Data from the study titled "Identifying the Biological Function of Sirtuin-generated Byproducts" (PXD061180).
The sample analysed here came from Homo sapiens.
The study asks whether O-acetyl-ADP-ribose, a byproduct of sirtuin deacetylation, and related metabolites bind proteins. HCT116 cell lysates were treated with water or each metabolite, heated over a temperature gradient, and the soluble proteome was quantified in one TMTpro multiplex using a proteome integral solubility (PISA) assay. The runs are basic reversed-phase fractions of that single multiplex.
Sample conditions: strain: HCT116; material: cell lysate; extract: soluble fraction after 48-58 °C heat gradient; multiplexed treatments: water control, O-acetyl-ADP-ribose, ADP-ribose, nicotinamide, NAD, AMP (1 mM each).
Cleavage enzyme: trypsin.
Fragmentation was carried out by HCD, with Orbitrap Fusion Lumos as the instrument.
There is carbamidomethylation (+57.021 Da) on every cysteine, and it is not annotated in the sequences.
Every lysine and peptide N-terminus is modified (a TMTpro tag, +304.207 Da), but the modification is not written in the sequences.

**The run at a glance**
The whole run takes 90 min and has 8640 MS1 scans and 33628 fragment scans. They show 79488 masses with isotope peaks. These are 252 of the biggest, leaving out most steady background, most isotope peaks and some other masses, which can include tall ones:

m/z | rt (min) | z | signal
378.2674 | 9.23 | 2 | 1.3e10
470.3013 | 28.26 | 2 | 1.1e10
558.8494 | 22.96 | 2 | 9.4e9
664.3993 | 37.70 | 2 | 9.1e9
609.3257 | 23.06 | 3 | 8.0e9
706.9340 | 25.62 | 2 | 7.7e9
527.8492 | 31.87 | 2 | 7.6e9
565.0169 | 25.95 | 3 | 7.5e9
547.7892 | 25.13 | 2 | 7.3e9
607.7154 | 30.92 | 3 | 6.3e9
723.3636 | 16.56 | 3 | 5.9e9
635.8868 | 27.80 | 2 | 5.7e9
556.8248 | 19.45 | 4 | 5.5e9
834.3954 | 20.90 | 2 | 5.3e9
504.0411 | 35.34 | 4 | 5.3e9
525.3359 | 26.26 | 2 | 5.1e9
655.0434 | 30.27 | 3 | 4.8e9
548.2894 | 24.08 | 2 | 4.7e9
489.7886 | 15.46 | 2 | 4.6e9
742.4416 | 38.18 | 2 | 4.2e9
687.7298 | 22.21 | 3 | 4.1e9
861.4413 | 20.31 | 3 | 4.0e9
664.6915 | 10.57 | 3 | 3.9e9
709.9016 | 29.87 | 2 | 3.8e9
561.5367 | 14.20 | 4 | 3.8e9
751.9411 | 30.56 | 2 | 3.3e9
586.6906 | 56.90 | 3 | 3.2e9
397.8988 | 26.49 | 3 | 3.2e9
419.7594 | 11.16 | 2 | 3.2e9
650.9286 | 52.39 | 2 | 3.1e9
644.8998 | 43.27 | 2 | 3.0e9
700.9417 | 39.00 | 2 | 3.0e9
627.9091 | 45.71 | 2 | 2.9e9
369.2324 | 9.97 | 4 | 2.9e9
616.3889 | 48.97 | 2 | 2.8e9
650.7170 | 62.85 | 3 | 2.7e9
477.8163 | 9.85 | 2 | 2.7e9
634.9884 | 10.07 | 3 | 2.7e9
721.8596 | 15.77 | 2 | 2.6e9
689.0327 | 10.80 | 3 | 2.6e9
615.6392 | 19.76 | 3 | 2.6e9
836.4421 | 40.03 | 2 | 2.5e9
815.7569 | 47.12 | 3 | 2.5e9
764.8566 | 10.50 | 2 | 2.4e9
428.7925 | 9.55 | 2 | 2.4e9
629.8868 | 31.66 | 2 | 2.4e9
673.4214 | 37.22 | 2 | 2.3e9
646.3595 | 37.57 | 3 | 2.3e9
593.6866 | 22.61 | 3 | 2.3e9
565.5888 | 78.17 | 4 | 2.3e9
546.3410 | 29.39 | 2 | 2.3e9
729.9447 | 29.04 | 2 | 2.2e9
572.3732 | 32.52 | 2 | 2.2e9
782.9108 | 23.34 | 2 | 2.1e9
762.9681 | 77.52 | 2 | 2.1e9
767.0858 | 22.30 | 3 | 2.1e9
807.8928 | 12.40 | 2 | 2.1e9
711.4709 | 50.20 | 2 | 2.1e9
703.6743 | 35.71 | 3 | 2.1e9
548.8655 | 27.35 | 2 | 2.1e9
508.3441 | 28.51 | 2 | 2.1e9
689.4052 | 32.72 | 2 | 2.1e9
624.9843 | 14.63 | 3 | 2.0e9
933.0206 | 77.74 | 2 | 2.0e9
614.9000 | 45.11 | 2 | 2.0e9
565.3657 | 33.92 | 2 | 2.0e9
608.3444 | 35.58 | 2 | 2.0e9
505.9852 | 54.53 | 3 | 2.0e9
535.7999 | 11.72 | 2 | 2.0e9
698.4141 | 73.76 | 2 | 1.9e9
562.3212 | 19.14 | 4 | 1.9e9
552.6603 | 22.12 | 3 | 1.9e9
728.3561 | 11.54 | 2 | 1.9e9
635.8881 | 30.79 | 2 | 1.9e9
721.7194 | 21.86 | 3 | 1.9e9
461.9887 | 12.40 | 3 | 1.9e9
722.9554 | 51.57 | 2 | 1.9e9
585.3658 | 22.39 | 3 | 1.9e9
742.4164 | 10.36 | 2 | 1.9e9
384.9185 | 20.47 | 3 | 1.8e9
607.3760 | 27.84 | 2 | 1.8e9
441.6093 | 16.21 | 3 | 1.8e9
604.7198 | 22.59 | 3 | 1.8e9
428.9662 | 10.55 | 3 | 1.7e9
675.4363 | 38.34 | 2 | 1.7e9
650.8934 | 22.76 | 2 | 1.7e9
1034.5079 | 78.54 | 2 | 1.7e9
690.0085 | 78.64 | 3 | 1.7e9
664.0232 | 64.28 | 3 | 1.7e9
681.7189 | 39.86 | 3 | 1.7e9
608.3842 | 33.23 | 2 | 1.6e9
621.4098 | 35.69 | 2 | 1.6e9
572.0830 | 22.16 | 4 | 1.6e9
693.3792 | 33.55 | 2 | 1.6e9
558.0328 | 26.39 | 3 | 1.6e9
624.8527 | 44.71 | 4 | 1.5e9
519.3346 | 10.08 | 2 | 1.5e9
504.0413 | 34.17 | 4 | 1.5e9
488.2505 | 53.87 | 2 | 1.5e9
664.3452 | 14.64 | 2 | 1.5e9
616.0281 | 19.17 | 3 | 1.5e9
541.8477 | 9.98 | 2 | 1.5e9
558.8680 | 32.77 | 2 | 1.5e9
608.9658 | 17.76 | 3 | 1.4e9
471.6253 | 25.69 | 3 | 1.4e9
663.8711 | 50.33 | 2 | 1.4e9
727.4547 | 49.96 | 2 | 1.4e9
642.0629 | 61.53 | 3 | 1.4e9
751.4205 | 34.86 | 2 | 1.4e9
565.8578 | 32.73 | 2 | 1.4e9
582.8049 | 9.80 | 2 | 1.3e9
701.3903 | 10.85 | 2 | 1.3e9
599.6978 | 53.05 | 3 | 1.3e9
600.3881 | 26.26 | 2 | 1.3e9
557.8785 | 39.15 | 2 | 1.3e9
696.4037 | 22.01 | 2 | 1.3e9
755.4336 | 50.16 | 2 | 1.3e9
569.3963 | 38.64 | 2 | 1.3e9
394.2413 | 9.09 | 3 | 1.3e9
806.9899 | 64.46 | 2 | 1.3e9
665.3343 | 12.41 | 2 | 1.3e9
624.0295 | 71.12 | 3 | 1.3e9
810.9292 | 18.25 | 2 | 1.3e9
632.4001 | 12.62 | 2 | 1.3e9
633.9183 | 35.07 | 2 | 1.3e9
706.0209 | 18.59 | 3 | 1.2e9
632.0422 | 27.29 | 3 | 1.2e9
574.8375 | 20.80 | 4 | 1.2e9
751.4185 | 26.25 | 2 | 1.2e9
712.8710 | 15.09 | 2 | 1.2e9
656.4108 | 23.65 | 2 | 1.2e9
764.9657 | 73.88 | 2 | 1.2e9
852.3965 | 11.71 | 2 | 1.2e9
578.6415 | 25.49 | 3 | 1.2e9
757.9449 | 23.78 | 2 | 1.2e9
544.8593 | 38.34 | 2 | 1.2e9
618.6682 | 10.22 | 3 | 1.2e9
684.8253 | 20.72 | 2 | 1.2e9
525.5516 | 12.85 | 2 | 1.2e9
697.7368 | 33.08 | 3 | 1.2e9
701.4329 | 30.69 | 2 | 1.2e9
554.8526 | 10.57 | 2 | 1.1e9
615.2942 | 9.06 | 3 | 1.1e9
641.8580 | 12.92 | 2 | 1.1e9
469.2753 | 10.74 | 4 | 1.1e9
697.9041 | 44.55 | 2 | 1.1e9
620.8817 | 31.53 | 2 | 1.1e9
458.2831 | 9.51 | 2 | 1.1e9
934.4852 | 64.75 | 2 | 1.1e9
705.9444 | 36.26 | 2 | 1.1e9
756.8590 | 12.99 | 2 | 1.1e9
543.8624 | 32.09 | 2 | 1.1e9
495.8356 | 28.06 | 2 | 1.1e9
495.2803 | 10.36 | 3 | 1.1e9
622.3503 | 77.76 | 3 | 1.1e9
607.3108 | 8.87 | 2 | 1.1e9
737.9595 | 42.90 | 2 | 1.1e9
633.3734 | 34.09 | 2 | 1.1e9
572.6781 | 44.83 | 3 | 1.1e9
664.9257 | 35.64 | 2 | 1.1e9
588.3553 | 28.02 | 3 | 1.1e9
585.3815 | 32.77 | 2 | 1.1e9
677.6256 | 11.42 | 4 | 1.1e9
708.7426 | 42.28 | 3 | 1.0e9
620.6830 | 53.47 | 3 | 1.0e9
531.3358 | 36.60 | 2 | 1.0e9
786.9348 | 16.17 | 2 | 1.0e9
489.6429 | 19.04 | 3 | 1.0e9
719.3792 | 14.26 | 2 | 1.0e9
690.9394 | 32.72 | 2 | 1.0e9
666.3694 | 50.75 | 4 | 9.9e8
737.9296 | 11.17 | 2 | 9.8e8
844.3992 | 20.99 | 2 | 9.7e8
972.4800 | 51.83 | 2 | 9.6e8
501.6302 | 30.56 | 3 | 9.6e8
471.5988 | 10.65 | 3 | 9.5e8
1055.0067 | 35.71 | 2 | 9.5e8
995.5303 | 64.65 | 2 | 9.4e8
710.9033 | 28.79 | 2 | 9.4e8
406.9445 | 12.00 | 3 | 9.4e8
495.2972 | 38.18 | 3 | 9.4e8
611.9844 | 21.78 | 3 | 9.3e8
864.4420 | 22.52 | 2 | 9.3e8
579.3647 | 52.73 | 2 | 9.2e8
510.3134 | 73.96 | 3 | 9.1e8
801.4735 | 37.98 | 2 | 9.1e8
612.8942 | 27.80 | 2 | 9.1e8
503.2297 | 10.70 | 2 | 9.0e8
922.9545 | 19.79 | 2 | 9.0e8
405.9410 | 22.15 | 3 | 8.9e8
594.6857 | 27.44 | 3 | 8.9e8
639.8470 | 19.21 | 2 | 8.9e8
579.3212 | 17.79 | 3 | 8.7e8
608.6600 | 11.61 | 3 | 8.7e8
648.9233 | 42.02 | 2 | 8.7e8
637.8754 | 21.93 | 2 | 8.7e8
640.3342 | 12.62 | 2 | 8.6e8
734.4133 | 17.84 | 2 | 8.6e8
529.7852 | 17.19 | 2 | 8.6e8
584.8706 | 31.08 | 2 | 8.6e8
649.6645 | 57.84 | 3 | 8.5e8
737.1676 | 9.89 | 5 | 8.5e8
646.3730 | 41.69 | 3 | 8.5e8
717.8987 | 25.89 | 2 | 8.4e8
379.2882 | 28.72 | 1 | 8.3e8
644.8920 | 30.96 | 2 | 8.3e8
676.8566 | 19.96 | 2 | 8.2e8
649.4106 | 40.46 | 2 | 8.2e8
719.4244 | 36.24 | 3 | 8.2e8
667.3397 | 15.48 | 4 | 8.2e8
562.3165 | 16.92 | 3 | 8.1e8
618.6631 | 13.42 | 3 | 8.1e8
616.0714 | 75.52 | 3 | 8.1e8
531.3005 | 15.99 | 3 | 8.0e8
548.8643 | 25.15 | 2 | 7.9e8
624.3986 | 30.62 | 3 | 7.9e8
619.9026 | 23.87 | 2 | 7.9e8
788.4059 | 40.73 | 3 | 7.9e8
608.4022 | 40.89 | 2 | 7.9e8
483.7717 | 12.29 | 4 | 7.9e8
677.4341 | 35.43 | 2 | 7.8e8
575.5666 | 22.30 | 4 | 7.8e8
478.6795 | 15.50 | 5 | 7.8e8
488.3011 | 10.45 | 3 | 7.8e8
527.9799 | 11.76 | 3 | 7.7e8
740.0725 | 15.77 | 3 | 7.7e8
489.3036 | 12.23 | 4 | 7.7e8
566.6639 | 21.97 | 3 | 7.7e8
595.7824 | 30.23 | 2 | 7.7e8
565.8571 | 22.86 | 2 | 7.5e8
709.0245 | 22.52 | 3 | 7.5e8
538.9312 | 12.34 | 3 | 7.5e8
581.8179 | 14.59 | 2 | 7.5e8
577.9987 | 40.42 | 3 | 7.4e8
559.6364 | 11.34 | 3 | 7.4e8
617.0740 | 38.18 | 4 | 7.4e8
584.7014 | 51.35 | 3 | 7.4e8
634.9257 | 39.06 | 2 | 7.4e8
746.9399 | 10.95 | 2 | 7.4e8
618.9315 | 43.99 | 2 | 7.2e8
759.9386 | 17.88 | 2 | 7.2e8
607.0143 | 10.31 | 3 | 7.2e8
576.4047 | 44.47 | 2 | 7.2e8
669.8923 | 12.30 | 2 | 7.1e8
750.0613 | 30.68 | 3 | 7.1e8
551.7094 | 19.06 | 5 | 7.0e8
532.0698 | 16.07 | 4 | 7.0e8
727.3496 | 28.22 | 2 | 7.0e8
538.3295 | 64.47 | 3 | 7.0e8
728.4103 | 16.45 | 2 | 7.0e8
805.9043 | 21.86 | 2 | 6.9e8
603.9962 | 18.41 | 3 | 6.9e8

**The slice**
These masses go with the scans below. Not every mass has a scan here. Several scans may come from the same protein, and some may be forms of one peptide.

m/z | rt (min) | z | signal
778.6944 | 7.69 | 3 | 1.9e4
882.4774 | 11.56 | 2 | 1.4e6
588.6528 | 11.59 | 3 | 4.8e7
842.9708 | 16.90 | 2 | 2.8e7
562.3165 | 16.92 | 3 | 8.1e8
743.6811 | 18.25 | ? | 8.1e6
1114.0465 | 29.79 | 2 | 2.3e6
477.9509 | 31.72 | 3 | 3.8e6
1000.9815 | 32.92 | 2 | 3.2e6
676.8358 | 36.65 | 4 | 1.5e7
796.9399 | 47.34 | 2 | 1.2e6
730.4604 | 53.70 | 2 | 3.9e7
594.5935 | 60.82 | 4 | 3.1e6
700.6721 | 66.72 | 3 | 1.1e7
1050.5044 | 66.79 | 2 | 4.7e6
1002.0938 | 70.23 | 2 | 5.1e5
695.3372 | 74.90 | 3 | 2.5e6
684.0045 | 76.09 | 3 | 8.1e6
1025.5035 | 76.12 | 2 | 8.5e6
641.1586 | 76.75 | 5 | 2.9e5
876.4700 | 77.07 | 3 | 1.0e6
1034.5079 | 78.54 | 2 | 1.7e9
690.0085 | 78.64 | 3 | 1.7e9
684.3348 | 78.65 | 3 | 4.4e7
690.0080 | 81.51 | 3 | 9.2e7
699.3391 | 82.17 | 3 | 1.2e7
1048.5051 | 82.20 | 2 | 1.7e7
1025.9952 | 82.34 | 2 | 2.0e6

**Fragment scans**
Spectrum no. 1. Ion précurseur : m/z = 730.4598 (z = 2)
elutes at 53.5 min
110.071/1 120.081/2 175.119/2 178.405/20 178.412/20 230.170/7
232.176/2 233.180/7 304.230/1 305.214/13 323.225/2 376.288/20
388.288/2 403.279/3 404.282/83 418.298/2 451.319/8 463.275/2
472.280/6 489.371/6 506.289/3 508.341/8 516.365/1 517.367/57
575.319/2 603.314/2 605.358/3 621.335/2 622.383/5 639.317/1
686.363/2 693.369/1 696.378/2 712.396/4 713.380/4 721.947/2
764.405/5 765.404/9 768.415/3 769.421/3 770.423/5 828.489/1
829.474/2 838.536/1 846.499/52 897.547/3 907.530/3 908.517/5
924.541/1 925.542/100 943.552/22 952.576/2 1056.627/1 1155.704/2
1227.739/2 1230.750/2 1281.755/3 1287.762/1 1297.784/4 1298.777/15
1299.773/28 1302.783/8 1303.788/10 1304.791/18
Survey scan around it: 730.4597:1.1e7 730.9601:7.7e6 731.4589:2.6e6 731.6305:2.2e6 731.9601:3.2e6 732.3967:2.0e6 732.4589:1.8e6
Possible peptides: {"VIPE(-h2o)LNGK": "90%"}
Annotated peaks: 305.214 (cleaved tag) | 376.288 (a1) | 404.282 (b1) | 451.319 (y1) | 463.275 (y6-H2O 2+) | 472.280 (y6 2+) | 489.371 (a2) | 508.341 (y2) | 517.367 (b2) | 605.358 (y3-NH3) | 622.383 (y3) | 721.947 (precursor-NH3 2+) | 828.489 (y5-H2O) | 829.474 (y5-NH3) | 838.536 (b5) | 846.499 (y5) | 925.542 (y6-H2O) | 943.552 (y6) | 952.576 (b6) | 1056.627 (y7)

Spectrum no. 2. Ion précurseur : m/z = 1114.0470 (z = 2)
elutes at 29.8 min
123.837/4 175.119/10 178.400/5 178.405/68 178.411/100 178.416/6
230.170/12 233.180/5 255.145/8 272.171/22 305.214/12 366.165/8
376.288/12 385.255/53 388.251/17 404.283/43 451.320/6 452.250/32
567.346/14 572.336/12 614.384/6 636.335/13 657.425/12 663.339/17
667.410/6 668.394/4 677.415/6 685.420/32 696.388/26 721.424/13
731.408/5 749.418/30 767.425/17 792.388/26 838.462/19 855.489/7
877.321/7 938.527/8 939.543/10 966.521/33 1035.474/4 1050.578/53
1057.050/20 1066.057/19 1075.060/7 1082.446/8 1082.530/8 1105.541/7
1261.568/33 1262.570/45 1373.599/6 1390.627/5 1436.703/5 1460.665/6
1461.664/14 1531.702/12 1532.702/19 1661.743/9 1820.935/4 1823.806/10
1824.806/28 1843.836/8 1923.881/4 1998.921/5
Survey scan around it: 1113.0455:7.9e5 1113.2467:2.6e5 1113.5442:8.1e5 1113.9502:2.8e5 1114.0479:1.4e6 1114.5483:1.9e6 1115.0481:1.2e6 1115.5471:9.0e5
Possible peptides: {"VYEAAQPEQDEYDIPR": "99%"}
Annotated peaks: 175.119 (y1) | 255.145 (y2-NH3) | 272.171 (y2) | 305.214 (cleaved tag) | 376.288 (a1) | 385.255 (y3) | 404.283 (b1) | 567.346 (b2) | 663.339 (y5) | 668.394 (a3) | 696.388 (b3) | 749.418 (b4-H2O) | 767.425 (b4) | 792.388 (y6) | 838.462 (b5) | 938.527 (a6) | 966.521 (b6) | 1035.474 (y8) | 1105.541 (precursor-NH3 2+) | 1261.568 (y10) | 1262.570 (y10 13C) | 1460.665 (y12) | 1531.702 (y13) | 1532.702 (y13 13C) | 1823.806 (y15)

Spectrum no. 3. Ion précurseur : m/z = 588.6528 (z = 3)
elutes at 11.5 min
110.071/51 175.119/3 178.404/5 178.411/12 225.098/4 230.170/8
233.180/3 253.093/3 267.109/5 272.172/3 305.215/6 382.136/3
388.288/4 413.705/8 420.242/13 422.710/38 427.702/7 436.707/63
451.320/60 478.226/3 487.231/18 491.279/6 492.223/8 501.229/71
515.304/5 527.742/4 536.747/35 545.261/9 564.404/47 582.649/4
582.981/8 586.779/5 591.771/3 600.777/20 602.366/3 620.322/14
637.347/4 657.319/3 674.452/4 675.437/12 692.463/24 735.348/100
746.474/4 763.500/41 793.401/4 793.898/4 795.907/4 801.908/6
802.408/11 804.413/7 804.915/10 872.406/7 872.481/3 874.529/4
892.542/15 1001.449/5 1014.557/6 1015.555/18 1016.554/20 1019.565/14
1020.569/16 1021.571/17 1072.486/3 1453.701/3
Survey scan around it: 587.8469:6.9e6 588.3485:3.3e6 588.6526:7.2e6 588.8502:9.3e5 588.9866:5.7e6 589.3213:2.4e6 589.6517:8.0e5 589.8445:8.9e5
Possible peptides: {"DAEN(deam)HEAQLK": "99%"}
Annotated peaks: 110.071 (imm H) | 225.098 (internal N(deam)H-CO) | 253.093 (internal N(deam)H) | 267.109 (internal HE) | 305.215 (cleaved tag) | 382.136 (internal EN(deam)H) | 420.242 (b1) | 427.702 (b5-H2O 2+) | 436.707 (b5 2+) | 451.320 (y1) | 491.279 (b2) | 492.223 (b6-H2O 2+) | 501.229 (b6 2+) | 515.304 (y6 2+) | 527.742 (b7-H2O 2+) | 536.747 (b7 2+) | 564.404 (y2) | 582.649 (precursor-H2O 3+) | 582.981 (precursor-NH3 3+) | 591.771 (b8-H2O 2+) | 600.777 (b8 2+) | 620.322 (b3) | 657.319 (b9 2+) | 674.452 (y3-H2O) | 675.437 (y3-NH3) | 692.463 (y3) | 735.348 (b4) | 746.474 (y4-NH3) | 763.500 (y4) | 872.406 (b5) | 874.529 (y5-H2O) | 892.542 (y5) | 1001.449 (b6) | 1072.486 (b7)

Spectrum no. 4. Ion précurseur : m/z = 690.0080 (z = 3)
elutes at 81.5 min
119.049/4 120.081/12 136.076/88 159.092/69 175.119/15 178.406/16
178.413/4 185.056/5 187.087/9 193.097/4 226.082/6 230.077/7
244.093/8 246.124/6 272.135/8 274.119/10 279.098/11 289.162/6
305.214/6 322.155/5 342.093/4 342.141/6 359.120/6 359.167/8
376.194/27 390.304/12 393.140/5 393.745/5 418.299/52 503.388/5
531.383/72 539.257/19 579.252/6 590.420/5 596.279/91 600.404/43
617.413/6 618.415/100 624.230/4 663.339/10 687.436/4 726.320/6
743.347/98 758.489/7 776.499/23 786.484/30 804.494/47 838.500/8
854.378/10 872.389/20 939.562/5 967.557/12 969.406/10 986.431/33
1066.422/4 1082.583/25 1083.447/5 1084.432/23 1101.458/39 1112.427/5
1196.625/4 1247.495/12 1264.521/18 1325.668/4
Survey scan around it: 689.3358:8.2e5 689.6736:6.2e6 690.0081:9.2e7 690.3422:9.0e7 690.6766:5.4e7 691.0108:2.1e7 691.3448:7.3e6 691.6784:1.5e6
Possible peptides: {"LISWYDNEFGYSNR": "99%"}
Annotated peaks: 120.081 (imm F) | 136.076 (imm Y) | 159.092 (imm W) | 175.119 (y1) | 226.082 (internal NE-H2O) | 230.077 (internal DN) | 244.093 (internal NE) | 246.124 (internal SW-CO) | 272.135 (y2-NH3) | 274.119 (internal SW) | 279.098 (internal YD) | 289.162 (y2) | 305.214 (cleaved tag) | 359.120 (internal DNE) | 359.167 (y3-NH3) | 376.194 (y3) | 390.304 (a1) | 393.140 (internal YDN) | 418.299 (b1) | 503.388 (a2) | 531.383 (b2) | 539.257 (y4) | 579.252 (y5-NH3) | 590.420 (a3) | 596.279 (y5) | 600.404 (b3-H2O) | 618.415 (b3) | 726.320 (y6-NH3) | 743.347 (y6) | 776.499 (a4) | 786.484 (b4-H2O) | 804.494 (b4) | 854.378 (y7-H2O) | 872.389 (y7) | 939.562 (a5) | 967.557 (b5) | 969.406 (y8-NH3) | 986.431 (y8) | 1082.583 (b6) | 1083.447 (y9-H2O) | 1084.432 (y9-NH3) | 1101.458 (y9) | 1196.625 (b7) | 1247.495 (y10-NH3) | 1264.521 (y10) | 1325.668 (b8)

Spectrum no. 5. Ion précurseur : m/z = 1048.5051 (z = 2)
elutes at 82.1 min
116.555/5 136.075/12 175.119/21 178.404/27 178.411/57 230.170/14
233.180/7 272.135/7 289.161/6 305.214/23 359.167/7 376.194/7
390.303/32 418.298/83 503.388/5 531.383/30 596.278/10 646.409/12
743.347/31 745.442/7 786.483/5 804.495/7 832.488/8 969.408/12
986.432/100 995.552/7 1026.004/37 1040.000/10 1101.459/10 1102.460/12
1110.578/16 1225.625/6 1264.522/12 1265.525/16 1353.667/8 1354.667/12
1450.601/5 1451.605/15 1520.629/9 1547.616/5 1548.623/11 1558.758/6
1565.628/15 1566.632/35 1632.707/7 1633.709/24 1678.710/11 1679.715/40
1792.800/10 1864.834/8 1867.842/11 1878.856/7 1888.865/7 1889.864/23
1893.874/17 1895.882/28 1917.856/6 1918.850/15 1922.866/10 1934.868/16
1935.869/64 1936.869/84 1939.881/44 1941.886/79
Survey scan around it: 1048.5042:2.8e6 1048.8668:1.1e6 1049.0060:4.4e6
Relative to scan 4, the neutral mass is about 27.99 Da heavier. Recurring here: scan 4's y1, y2, y3, y5, y6, y8, y9 and y10. Moved by the same mass: scan 4's b3 to 646.409, b4 to 832.488, b5 to 995.552, b6 to 1110.578, b8 to 1353.667.
Possible peptides: {"LIS(fo)WYDNEFGYSNR": "90%"}
Annotated peaks: 136.075 (imm Y) | 175.119 (y1) | 272.135 (y2-NH3) | 289.161 (y2) | 305.214 (cleaved tag) | 359.167 (y3-NH3) | 376.194 (y3) | 390.303 (a1) | 418.298 (b1) | 503.388 (a2) | 531.383 (b2) | 596.278 (y5) | 646.409 (b3) | 743.347 (y6) | 804.495 (a4) | 832.488 (b4) | 969.408 (y8-NH3) | 986.432 (y8) | 995.552 (b5) | 1040.000 (precursor-NH3 2+) | 1101.459 (y9) | 1102.460 (y9 13C) | 1110.578 (b6) | 1264.522 (y10) | 1265.525 (y10 13C) | 1353.667 (b8) | 1354.667 (b8 13C) | 1450.601 (y11) | 1547.616 (y12-H2O) | 1565.628 (y12) | 1678.710 (y13)

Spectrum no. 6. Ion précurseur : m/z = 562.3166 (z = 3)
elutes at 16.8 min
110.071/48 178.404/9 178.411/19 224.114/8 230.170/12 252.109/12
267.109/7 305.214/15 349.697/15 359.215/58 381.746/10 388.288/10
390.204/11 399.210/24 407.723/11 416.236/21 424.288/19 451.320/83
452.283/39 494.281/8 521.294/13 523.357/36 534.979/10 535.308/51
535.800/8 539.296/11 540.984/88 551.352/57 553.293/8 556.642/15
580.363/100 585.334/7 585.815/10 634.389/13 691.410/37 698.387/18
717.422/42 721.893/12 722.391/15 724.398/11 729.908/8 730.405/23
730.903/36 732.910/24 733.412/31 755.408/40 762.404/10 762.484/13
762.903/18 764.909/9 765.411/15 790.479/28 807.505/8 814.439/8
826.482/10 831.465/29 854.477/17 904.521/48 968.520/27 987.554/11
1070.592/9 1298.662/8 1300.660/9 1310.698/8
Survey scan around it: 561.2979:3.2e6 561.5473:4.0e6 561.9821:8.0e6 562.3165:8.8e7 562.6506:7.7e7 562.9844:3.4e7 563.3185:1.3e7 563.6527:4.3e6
Possible peptides: {"FVM(ox)GVNHEK": "99%"}
Annotated peaks: 110.071 (imm H) | 224.114 (internal NH-CO) | 252.109 (internal NH) | 267.109 (internal HE) | 305.214 (cleaved tag) | 359.215 (y3 2+) | 407.723 (y4-NH3 2+) | 416.236 (y4 2+) | 424.288 (a1) | 451.320 (y1) | 452.283 (b1) | 494.281 (y6 2+) | 523.357 (a2) | 540.984 (precursor-CH4SO 3+) | 551.352 (b2) | 553.293 (b7 2+) | 556.642 (precursor-NH3 3+) | 580.363 (y2) | 634.389 (b3-CH4SO) | 691.410 (b4-CH4SO) | 698.387 (b3) | 717.422 (y3) | 755.408 (b4) | 790.479 (b5-CH4SO) | 814.439 (y4-NH3) | 826.482 (a5) | 831.465 (y4) | 854.477 (b5) | 904.521 (b6-CH4SO) | 968.520 (b6) | 987.554 (y6) | 1070.592 (y7-CH4SO)

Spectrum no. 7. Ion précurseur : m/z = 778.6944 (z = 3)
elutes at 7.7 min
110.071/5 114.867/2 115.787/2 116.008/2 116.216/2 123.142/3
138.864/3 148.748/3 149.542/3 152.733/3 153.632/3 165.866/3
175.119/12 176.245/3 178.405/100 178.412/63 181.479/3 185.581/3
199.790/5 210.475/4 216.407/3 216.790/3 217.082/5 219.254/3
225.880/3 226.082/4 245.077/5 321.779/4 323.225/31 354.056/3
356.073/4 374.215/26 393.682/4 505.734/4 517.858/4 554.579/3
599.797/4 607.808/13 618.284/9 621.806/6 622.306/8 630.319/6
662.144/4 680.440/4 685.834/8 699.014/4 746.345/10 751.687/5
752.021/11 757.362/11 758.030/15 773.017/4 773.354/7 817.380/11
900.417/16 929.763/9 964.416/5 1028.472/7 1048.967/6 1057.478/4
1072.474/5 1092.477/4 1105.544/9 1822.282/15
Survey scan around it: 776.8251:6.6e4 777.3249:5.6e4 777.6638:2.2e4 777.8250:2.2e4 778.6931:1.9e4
Possible peptides: {"DENQSINHQM(ox)AQEDAQR": "99%"}
Annotated peaks: 110.071 (imm H) | 175.119 (y1) | 374.215 (y3) | 618.284 (y5) | 621.806 (b8 2+) | 622.306 (b8 2+ 13C) | 685.834 (b9 2+) | 746.345 (y6) | 757.362 (precursor-CH4SO 3+) | 773.017 (precursor-NH3 3+) | 773.354 (precursor-NH3 3+ 13C) | 817.380 (y7) | 900.417 (y8-CH4SO) | 964.416 (y8) | 1028.472 (y9-CH4SO) | 1092.477 (y9) | 1105.544 (b7)

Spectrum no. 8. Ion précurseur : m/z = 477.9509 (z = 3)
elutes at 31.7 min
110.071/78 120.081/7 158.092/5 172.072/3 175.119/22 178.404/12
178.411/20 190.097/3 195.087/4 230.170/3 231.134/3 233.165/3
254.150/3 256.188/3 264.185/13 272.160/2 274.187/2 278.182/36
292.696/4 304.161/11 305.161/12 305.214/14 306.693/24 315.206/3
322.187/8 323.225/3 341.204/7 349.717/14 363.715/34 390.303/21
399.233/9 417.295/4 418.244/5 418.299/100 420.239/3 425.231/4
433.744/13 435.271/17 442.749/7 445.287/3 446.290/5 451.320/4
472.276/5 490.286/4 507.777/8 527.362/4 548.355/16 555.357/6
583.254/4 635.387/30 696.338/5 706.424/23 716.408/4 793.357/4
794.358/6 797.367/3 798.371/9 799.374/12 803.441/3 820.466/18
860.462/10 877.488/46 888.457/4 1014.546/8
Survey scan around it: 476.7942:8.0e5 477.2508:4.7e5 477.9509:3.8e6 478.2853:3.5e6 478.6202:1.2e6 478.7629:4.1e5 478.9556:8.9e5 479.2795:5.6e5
Possible peptides: {"LHGNASLLFR": "99%"}
Annotated peaks: 110.071 (imm H) | 120.081 (imm F) | 158.092 (y1-NH3) | 172.072 (internal GN) | 175.119 (y1) | 195.087 (internal HG) | 254.150 (internal ASL-H2O) | 272.160 (internal ASL) | 278.182 (b2 2+) | 305.161 (y2-NH3) | 305.214 (cleaved tag) | 306.693 (b3 2+) | 322.187 (y2) | 363.715 (b4 2+) | 390.303 (a1) | 399.233 (b5 2+) | 418.244 (y3-NH3) | 418.299 (b1) | 433.744 (b6-H2O 2+) | 435.271 (y3) | 442.749 (b6 2+) | 472.276 (precursor-NH3 3+) | 490.286 (b7-H2O 2+) | 507.777 (y9 2+) | 527.362 (a2) | 548.355 (y4) | 555.357 (b2) | 635.387 (y5) | 706.424 (y6) | 803.441 (y7-NH3) | 820.466 (y7) | 860.462 (y8-NH3) | 877.488 (y8) | 1014.546 (y9)

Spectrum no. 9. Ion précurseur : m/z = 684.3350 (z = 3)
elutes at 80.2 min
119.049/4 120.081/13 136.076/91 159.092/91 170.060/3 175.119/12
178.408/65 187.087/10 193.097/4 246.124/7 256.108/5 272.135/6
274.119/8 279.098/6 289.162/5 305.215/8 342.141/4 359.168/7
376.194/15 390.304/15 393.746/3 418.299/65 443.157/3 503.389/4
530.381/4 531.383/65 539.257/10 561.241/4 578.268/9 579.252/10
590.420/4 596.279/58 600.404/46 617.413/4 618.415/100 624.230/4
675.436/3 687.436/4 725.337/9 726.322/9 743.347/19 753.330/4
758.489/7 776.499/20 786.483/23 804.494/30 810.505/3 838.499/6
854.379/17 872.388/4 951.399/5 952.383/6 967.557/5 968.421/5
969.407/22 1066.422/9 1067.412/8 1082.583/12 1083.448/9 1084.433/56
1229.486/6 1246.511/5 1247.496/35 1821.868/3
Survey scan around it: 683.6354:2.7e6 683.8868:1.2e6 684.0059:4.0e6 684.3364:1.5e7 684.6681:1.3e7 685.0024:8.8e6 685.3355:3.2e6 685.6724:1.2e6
Against scan 4, the neutral mass is about 17.02 Da lighter. The peaks in common include that scan's b6, y1, y2, y3, y4, y5, y6 and y7. Shifted by that mass: that scan's y8 to 969.407, y9 to 1084.433, y10 to 1247.496.
Possible peptides: {"LISWYDN(-nh3)EFGYSNR": "90%"}
Annotated peaks: 120.081 (imm F) | 136.076 (imm Y) | 159.092 (imm W) | 175.119 (y1) | 246.124 (internal SW-CO) | 256.108 (internal SW-H2O) | 272.135 (y2-NH3) | 274.119 (internal SW) | 279.098 (internal YD) | 289.162 (y2) | 305.215 (cleaved tag) | 359.168 (y3-NH3) | 376.194 (y3) | 390.304 (a1) | 418.299 (b1) | 503.389 (a2) | 531.383 (b2) | 539.257 (y4) | 578.268 (y5-H2O) | 579.252 (y5-NH3) | 590.420 (a3) | 596.279 (y5) | 600.404 (b3-H2O) | 618.415 (b3) | 725.337 (y6-H2O) | 726.322 (y6-NH3) | 743.347 (y6) | 776.499 (a4) | 786.483 (b4-H2O) | 804.494 (b4) | 854.379 (y7-H2O) | 872.388 (y7) | 951.399 (y8-H2O) | 952.383 (y8-NH3) | 967.557 (b5) | 969.407 (y8) | 1066.422 (y9-H2O) | 1067.412 (y9-NH3) | 1082.583 (b6) | 1084.433 (y9) | 1229.486 (y10-H2O) | 1247.496 (y10)

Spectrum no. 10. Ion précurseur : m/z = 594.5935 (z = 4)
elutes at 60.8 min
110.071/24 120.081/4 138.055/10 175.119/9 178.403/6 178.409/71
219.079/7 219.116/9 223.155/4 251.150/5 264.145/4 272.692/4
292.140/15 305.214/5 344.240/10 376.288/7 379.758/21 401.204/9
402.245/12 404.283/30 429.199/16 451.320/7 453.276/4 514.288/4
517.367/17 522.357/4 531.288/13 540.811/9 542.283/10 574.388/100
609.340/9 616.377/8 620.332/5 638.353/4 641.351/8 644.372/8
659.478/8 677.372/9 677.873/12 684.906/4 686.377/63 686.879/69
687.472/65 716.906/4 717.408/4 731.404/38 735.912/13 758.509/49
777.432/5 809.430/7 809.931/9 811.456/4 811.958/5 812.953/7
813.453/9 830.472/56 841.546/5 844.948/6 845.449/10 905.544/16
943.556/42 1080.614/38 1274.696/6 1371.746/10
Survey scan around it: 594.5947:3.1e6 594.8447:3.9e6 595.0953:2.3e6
Possible peptides: {"VLGLAM(ox)VPGHHIVSIEVQR": "99%"}
Annotated peaks: 110.071 (imm H) | 175.119 (y1) | 219.079 (internal AM(ox)) | 223.155 (internal HI-CO) | 251.150 (internal HI) | 292.140 (internal PGH) | 305.214 (cleaved tag) | 376.288 (a1) | 402.245 (y3) | 404.283 (b1) | 429.199 (internal PGHH) | 517.367 (b2) | 531.288 (y4) | 540.811 (y9 2+) | 542.283 (internal PGHHI) | 574.388 (b3) | 609.340 (y10 2+) | 620.332 (y17 3+) | 641.351 (internal PGHHIV) | 644.372 (y5) | 659.478 (a4) | 677.372 (y12-H2O 2+) | 677.873 (y12-H2O 2+ 13C) | 686.377 (y12 2+) | 686.879 (y12 2+ 13C) | 687.472 (b4) | 716.906 (b11 2+) | 717.408 (b11 2+ 13C) | 731.404 (y6) | 735.912 (y13 2+) | 758.509 (b5) | 777.432 (y14-CH4SO 2+) | 809.430 (y14 2+) | 809.931 (y14 2+ 13C) | 812.953 (y15-CH4SO 2+) | 813.453 (y7-NH3) | 830.472 (y7) | 841.546 (b6-CH4SO) | 844.948 (y15 2+) | 845.449 (y15 2+ 13C) | 905.544 (b6) | 943.556 (y8) | 1080.614 (y9) | 1274.696 (y11) | 1371.746 (y12)

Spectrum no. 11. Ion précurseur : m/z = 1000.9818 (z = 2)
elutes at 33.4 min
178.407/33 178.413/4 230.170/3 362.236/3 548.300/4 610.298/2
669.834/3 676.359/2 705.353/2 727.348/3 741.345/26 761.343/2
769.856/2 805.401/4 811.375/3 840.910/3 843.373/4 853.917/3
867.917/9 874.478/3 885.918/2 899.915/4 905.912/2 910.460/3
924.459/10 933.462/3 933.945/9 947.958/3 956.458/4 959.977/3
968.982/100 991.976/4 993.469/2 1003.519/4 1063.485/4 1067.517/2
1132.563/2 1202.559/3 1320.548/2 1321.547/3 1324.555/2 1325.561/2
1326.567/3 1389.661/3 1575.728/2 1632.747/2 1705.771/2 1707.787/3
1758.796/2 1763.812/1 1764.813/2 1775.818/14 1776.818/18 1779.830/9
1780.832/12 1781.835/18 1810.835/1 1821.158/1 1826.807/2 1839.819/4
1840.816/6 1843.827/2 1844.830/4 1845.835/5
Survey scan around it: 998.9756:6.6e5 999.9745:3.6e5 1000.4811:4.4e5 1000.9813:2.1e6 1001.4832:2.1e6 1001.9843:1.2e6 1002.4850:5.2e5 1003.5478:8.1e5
Possible peptides: {"GGEQEEERFDGM(ox)LLA": "99%"}
Annotated peaks: 362.236 (b1) | 548.300 (b3) | 610.298 (b8 2+) | 676.359 (b4) | 741.345 (b10 2+) | 761.343 (b11-NH3 2+) | 769.856 (b11 2+) | 805.401 (b5) | 843.373 (b12 2+) | 874.478 (y8-CH4SO) | 899.915 (b13 2+) | 956.458 (b14 2+) | 968.982 (precursor-CH4SO 2+) | 991.976 (precursor-H2O 2+) | 1003.519 (y9-CH4SO) | 1063.485 (b7) | 1067.517 (y9) | 1132.563 (y10-CH4SO) | 1202.559 (b8-NH3) | 1389.661 (y12-CH4SO) | 1575.728 (y14-CH4SO)

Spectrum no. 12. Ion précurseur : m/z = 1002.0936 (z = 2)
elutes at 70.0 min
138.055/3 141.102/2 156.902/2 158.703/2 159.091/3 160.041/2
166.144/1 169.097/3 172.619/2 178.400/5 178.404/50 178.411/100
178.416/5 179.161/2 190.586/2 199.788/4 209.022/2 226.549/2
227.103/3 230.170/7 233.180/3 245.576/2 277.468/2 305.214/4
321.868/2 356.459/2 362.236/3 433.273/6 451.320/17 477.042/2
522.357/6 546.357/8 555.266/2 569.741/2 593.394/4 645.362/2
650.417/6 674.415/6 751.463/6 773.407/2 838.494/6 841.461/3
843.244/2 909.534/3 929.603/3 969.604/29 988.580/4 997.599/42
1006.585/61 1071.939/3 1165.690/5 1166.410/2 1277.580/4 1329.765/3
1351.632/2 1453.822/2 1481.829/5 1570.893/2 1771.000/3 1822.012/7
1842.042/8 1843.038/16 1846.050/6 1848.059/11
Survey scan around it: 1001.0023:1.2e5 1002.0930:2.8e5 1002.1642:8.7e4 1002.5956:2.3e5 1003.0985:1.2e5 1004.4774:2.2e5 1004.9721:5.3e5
Possible peptides: {"GALQN(-nh3)IIPASTGAAK": "70%"}
Annotated peaks: 305.214 (cleaved tag) | 362.236 (b1) | 433.273 (b2) | 451.320 (y1) | 522.357 (y2) | 546.357 (b3) | 593.394 (y3) | 650.417 (y4) | 674.415 (b4) | 751.463 (y5) | 838.494 (y6) | 909.534 (y7) | 969.604 (a7) | 988.580 (y8-H2O) | 997.599 (b7) | 1006.585 (y8) | 1165.690 (b9) | 1329.765 (y11) | 1481.829 (b13)

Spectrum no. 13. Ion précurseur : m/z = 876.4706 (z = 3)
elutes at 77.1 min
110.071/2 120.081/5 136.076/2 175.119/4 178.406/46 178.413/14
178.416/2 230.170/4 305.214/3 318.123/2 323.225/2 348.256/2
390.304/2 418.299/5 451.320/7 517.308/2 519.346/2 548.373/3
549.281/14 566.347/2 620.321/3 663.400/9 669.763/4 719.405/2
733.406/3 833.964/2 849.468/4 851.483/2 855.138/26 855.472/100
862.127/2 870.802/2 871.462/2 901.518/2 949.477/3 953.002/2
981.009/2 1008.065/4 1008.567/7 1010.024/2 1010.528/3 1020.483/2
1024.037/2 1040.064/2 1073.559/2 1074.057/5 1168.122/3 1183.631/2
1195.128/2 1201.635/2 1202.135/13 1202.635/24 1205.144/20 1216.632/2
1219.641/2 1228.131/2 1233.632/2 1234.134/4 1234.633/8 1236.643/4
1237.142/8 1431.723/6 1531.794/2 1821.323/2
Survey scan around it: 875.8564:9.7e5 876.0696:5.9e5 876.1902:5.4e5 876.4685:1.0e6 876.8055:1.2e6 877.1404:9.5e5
Possible peptides: {"LTGM(ox)AFRVPTANVSVVDLTCR": "90%"}
Annotated peaks: 120.081 (imm F) | 175.119 (y1) | 305.214 (cleaved tag) | 318.123 (y2-NH3) | 390.304 (a1) | 418.299 (b1) | 519.346 (b2) | 548.373 (a3) | 549.281 (y4) | 733.406 (b11 2+) | 855.138 (precursor-CH4SO 3+) | 870.802 (precursor-NH3 3+) | 949.477 (y8) | 953.002 (y17 2+) | 1040.064 (b17 2+) | 1233.632 (y11) | 1431.723 (y13)

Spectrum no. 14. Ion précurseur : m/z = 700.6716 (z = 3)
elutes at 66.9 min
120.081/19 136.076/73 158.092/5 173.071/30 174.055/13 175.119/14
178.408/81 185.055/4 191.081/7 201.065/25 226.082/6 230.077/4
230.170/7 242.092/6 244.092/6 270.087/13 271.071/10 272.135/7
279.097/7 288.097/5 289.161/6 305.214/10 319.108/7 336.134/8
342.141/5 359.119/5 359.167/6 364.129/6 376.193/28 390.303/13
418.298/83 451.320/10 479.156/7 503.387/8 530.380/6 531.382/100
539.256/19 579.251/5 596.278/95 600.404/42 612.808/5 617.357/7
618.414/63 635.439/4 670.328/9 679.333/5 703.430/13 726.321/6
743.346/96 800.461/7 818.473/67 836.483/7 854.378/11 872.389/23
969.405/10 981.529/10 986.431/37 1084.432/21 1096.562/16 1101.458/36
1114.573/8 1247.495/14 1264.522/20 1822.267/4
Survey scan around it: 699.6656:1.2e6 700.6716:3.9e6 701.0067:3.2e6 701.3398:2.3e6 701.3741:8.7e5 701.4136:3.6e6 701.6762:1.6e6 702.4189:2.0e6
Relative to scan 4, the neutral mass is about 31.99 Da heavier. Recurring here: that scan's y3, y4, y5, y6, y7, y8, y9 and y10. Shifted by that mass: scan 4's b4 to 836.483, b6 to 1114.573.
Possible peptides: {"LISW(diox)YDNEFGYSNR": "90%"}
Annotated peaks: 120.081 (imm F) | 136.076 (imm Y) | 158.092 (y1-NH3) | 175.119 (y1) | 226.082 (internal NE-H2O) | 230.077 (internal DN) | 244.092 (internal NE) | 272.135 (y2-NH3) | 279.097 (internal YD) | 289.161 (y2) | 305.214 (cleaved tag) | 359.119 (internal DNE) | 359.167 (y3-NH3) | 376.193 (y3) | 390.303 (a1) | 418.298 (b1) | 503.387 (a2) | 531.382 (b2) | 539.256 (y4) | 579.251 (y5-NH3) | 596.278 (y5) | 600.404 (b3-H2O) | 618.414 (b3) | 726.321 (y6-NH3) | 743.346 (y6) | 818.473 (b4-H2O) | 836.483 (b4) | 854.378 (y7-H2O) | 872.389 (y7) | 969.405 (y8-NH3) | 981.529 (b5-H2O) | 986.431 (y8) | 1084.432 (y9-NH3) | 1096.562 (b6-H2O) | 1101.458 (y9) | 1114.573 (b6) | 1247.495 (y10-NH3) | 1264.522 (y10)

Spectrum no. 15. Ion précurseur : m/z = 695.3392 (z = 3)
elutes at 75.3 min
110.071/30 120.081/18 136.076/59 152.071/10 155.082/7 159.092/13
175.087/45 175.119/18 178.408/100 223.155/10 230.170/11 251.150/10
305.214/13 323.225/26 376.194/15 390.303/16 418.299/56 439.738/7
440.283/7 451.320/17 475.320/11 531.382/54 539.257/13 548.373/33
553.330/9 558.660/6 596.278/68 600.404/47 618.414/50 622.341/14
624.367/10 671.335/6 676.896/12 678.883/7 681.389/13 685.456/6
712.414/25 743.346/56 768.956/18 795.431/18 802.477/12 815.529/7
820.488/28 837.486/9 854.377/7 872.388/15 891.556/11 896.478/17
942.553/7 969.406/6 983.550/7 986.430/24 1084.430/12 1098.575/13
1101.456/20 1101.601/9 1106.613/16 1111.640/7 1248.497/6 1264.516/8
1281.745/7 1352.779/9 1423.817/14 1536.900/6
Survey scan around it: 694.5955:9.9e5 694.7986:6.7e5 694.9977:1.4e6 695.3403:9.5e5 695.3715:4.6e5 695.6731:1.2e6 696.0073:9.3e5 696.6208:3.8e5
Compared with scan 4, this peptide measures about 15.99 Da heavier. Recurring here: that scan's y3, y4, y5, y6, y7, y8, y9 and y10. Moved by the same mass: that scan's b4 to 820.488, b5 to 983.550, b6 to 1098.575.
Possible peptides: {"LISW(ox)YDNEFGYSNR": "90%"}
Annotated peaks: 120.081 (imm F) | 136.076 (imm Y) | 159.092 (imm W) | 175.119 (y1) | 305.214 (cleaved tag) | 376.194 (y3) | 390.303 (a1) | 418.299 (b1) | 531.382 (b2) | 539.257 (y4) | 596.278 (y5) | 600.404 (b3-H2O) | 618.414 (b3) | 743.346 (y6) | 802.477 (b4-H2O) | 820.488 (b4) | 854.377 (y7-H2O) | 872.388 (y7) | 969.406 (y8-NH3) | 983.550 (b5) | 986.430 (y8) | 1084.430 (y9-NH3) | 1098.575 (b6) | 1101.456 (y9) | 1264.516 (y10)

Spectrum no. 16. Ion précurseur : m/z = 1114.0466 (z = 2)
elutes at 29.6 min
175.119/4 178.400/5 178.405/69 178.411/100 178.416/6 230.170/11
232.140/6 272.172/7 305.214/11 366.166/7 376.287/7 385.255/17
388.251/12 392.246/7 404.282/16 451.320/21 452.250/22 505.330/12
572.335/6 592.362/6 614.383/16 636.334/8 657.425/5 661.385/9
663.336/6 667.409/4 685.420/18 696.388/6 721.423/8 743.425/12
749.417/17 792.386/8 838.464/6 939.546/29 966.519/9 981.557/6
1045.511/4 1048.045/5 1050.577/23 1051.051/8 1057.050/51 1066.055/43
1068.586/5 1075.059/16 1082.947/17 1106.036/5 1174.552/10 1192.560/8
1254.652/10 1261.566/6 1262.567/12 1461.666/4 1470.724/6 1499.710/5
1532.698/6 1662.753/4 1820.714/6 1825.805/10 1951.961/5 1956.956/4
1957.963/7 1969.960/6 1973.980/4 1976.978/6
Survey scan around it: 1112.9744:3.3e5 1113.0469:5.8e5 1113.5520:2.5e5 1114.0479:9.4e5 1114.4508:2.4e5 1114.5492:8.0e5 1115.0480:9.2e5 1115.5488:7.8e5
Same precursor as scan 2 and at about the same time. Shared peaks include scan 2's b3, b5, b6, y1, y2, y3, y6 and y10.
Possible peptides: {"VYEAAQPEQDEYDIPR": "90%"}
Annotated peaks: 175.119 (y1) | 272.172 (y2) | 305.214 (cleaved tag) | 376.287 (a1) | 385.255 (y3) | 404.282 (b1) | 696.388 (b3) | 749.417 (b4-H2O) | 792.386 (y6) | 838.464 (b5) | 966.519 (b6) | 1261.566 (y10) | 1825.805 (b13-NH3)

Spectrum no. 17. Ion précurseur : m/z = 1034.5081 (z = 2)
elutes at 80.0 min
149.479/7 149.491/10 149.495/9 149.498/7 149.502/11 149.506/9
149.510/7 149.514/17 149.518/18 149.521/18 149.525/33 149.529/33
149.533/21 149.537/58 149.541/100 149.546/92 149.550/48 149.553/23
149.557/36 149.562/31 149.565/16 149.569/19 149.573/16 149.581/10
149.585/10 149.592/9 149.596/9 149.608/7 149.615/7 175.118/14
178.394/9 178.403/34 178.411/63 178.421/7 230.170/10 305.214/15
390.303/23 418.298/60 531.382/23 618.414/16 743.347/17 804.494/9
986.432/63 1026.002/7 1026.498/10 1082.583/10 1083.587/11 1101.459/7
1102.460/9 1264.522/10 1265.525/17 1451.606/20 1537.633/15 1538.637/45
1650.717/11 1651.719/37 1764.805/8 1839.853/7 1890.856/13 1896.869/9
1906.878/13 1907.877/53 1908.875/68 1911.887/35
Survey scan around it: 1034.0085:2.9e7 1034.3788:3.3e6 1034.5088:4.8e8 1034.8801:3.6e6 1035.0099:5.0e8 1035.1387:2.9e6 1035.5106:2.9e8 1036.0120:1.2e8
Same neutral mass as scan 4, at another charge, but 2 min earlier. Shared peaks include that scan's b3, b4, b6, y1, y6, y8, y9 and y10.
Possible peptides: {"LISWYDNEFGYSNR": "99%"}
Annotated peaks: 175.118 (y1) | 305.214 (cleaved tag) | 390.303 (a1) | 418.298 (b1) | 531.382 (b2) | 618.414 (b3) | 743.347 (y6) | 804.494 (b4) | 986.432 (y8) | 1026.002 (precursor-NH3 2+) | 1026.498 (precursor-NH3 2+ 13C) | 1082.583 (b6) | 1083.587 (b6 13C) | 1101.459 (y9) | 1102.460 (y9 13C) | 1264.522 (y10) | 1537.633 (y12) | 1650.717 (y13)

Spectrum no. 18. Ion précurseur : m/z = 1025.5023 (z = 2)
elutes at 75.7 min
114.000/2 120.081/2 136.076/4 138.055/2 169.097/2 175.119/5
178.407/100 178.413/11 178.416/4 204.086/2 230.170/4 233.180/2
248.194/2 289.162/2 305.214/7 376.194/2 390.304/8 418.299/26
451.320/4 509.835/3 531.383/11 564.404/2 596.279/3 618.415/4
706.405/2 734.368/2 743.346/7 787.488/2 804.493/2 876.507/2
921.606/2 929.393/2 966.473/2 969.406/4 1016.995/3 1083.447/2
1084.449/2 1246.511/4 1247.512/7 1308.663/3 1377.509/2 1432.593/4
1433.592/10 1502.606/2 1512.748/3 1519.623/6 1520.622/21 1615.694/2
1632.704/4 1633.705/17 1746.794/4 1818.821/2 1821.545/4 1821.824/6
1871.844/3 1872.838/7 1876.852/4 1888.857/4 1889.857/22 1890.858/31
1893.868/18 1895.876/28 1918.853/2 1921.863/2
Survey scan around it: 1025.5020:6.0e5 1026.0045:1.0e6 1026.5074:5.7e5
Compared with scan 17, this peptide measures about 18.01 Da lighter. The peaks in common include scan 17's b1, b2, b3, b4, y1 and y6. Moved by the same mass: scan 17's y9 to 1083.447, y10 to 1246.511, y12 to 1519.623, y13 to 1632.704.
Possible peptides: {"LISWYD(-h2o)NEFGYSNR": "85%"}
Annotated peaks: 120.081 (imm F) | 136.076 (imm Y) | 175.119 (y1) | 289.162 (y2) | 305.214 (cleaved tag) | 376.194 (y3) | 390.304 (a1) | 418.299 (b1) | 531.383 (b2) | 596.279 (y5) | 618.415 (b3) | 743.346 (y6) | 804.493 (b4) | 969.406 (y8-NH3) | 1016.995 (precursor-NH3 2+) | 1083.447 (y9) | 1084.449 (y9 13C) | 1246.511 (y10) | 1432.593 (y11) | 1502.606 (y12-NH3) | 1519.623 (y12) | 1615.694 (y13-NH3) | 1632.704 (y13)

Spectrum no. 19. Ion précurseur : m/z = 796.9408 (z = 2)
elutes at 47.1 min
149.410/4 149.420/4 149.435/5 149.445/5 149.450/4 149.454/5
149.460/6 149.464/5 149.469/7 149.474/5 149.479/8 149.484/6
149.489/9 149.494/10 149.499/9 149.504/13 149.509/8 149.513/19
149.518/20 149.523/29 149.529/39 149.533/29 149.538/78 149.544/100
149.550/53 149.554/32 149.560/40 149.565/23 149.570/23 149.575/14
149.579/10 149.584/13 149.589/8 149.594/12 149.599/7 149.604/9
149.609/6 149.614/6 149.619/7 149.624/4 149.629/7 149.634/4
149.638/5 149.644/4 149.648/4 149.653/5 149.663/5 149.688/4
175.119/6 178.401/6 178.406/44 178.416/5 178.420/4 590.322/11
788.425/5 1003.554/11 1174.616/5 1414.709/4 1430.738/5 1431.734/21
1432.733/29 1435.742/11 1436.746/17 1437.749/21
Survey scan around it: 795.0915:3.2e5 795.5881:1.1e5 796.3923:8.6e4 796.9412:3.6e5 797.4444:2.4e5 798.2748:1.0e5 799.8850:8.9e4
Possible peptides: unidentified

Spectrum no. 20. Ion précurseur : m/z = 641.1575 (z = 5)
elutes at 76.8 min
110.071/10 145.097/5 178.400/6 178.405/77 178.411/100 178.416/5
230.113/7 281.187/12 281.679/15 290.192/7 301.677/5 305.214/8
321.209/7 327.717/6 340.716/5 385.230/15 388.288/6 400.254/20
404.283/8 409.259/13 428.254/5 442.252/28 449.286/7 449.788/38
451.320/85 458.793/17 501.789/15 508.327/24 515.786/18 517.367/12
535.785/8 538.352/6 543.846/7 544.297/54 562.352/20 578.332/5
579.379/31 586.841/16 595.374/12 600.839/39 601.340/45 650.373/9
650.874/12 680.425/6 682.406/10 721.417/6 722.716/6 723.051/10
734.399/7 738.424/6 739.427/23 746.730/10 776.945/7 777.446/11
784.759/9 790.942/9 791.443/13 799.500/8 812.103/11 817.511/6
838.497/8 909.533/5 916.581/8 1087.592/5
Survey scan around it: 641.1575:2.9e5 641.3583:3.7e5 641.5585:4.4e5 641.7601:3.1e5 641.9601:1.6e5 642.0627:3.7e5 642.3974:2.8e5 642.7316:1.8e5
Possible peptides: {"VIHDNFGIVE(-h2o)GLM(ox)TTVHAITATQK": "80%"}
Annotated peaks: 110.071 (imm H) | 281.679 (y2-NH3 2+) | 290.192 (y2 2+) | 305.214 (cleaved tag) | 327.717 (b3 2+) | 340.716 (y3 2+) | 385.230 (b4 2+) | 404.283 (b1) | 442.252 (b5 2+) | 451.320 (y1) | 515.786 (b6 2+) | 517.367 (b2) | 535.785 (b7-NH3 2+) | 544.297 (b7 2+) | 562.352 (y2-NH3) | 579.379 (y2) | 600.839 (b8 2+) | 601.340 (b8 2+ 13C) | 650.373 (b9 2+) | 650.874 (b9 2+ 13C) | 680.425 (y3) | 722.716 (b17 3+) | 723.051 (b17 3+ 13C) | 734.399 (b11 2+) | 790.942 (b12 2+) | 791.443 (b12 2+ 13C) | 1087.592 (b7)

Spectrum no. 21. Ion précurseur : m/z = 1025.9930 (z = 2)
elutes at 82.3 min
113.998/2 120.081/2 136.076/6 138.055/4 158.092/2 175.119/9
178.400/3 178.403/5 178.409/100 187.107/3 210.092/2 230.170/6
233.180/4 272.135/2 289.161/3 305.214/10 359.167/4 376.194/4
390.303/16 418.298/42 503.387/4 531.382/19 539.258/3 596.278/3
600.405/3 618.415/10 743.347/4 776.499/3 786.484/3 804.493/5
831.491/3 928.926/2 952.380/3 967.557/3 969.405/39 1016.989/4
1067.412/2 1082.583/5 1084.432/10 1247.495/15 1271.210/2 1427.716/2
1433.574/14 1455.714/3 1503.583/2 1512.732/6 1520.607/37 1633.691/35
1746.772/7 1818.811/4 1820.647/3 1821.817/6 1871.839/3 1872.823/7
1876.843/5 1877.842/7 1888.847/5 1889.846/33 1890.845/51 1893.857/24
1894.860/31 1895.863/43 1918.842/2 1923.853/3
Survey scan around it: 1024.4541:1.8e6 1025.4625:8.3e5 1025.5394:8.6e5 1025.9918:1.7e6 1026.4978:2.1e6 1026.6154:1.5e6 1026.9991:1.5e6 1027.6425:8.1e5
Same neutral mass as scan 9, at another charge, but 2 min later. Recurring here: scan 9's y2, y3, y4, y5, y6, y8, y9 and y10.
Possible peptides: {"LISWYDN(-nh3)EFGYSNR": "75%"}
Annotated peaks: 120.081 (imm F) | 136.076 (imm Y) | 158.092 (y1-NH3) | 175.119 (y1) | 272.135 (y2-NH3) | 289.161 (y2) | 305.214 (cleaved tag) | 359.167 (y3-NH3) | 376.194 (y3) | 390.303 (a1) | 418.298 (b1) | 503.387 (a2) | 531.382 (b2) | 539.258 (y4) | 596.278 (y5) | 600.405 (b3-H2O) | 618.415 (b3) | 743.347 (y6) | 776.499 (a4) | 786.484 (b4-H2O) | 804.493 (b4) | 952.380 (y8-NH3) | 967.557 (b5) | 969.405 (y8) | 1016.989 (precursor-H2O 2+) | 1067.412 (y9-NH3) | 1082.583 (b6) | 1084.432 (y9) | 1247.495 (y10) | 1427.716 (a9) | 1433.574 (y11) | 1455.714 (b9) | 1503.583 (y12-NH3) | 1512.732 (b10) | 1520.607 (y12) | 1633.691 (y13)

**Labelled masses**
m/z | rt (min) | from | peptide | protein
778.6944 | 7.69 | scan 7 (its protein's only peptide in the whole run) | DENQSINHQM(ox)AQEDAQR | ANXA7 (rests on one peptide)
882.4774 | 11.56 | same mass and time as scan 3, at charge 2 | DAEN(deam)HEAQLK | NUDC
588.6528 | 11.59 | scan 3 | DAEN(deam)HEAQLK | NUDC
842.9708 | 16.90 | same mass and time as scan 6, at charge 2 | FVM(ox)GVNHEK | GAPDH
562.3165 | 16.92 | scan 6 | FVM(ox)GVNHEK | GAPDH
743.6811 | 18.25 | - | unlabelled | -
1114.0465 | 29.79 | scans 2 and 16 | VYEAAQPEQDEYDIPR | BCAR1
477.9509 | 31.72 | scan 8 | LHGNASLLFR | BCAR1
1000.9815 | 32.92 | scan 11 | GGEQEEERFDGM(ox)LLA | NUDC
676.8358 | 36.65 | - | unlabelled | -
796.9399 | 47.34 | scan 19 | unlabelled | -
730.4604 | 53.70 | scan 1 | VIPE(-h2o)LNGK | GAPDH
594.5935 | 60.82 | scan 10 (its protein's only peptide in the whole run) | VLGLAM(ox)VPGHHIVSIEVQR | NAA38 (rests on one peptide)
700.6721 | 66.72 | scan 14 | LISW(diox)YDNEFGYSNR | GAPDH
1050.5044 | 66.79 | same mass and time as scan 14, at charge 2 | LISW(diox)YDNEFGYSNR | GAPDH
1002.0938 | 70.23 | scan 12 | GALQN(-nh3)IIPASTGAAK (uncertain) | GAPDH, if the peptide is right
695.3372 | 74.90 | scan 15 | LISW(ox)YDNEFGYSNR | GAPDH
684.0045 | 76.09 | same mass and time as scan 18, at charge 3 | LISWYD(-h2o)NEFGYSNR | GAPDH
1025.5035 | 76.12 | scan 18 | LISWYD(-h2o)NEFGYSNR | GAPDH
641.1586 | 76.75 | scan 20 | VIHDNFGIVE(-h2o)GLM(ox)TTVHAITATQK (uncertain) | GAPDH, if the peptide is right
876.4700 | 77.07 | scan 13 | LTGM(ox)AFRVPTANVSVVDLTCR | GAPDH
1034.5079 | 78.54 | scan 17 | LISWYDNEFGYSNR | GAPDH
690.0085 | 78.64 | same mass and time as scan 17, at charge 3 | LISWYDNEFGYSNR | GAPDH
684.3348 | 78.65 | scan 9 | LISWYDN(-nh3)EFGYSNR | GAPDH
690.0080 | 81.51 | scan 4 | LISWYDNEFGYSNR | GAPDH
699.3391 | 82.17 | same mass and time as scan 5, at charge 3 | LIS(fo)WYDNEFGYSNR | GAPDH
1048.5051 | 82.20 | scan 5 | LIS(fo)WYDNEFGYSNR | GAPDH
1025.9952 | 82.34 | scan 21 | LISWYDN(-nh3)EFGYSNR (uncertain) | GAPDH, if the peptide is right

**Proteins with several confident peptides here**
- Scans 1, 4, 5, 6, 9, 13, 14, 15, 17 and 18: 4 peptides of Glyceraldehyde-3-phosphate dehydrogenase (GAPDH, P04406). These scans cover residues 131-139, 220-248 and 310-323 of its 335 residues. Scans 12, 20 and 21 may belong here too.
- Scans 2, 8 and 16: 2 peptides of Breast cancer anti-estrogen resistance protein 1 (BCAR1, P56945). These scans cover residues 223-238 and 597-606 of its 870 residues.
- Scans 3 and 11: 2 peptides of Nuclear migration protein nudC (NUDC, Q9Y266). These scans cover residues 2-16 and 124-133 of its 331 residues.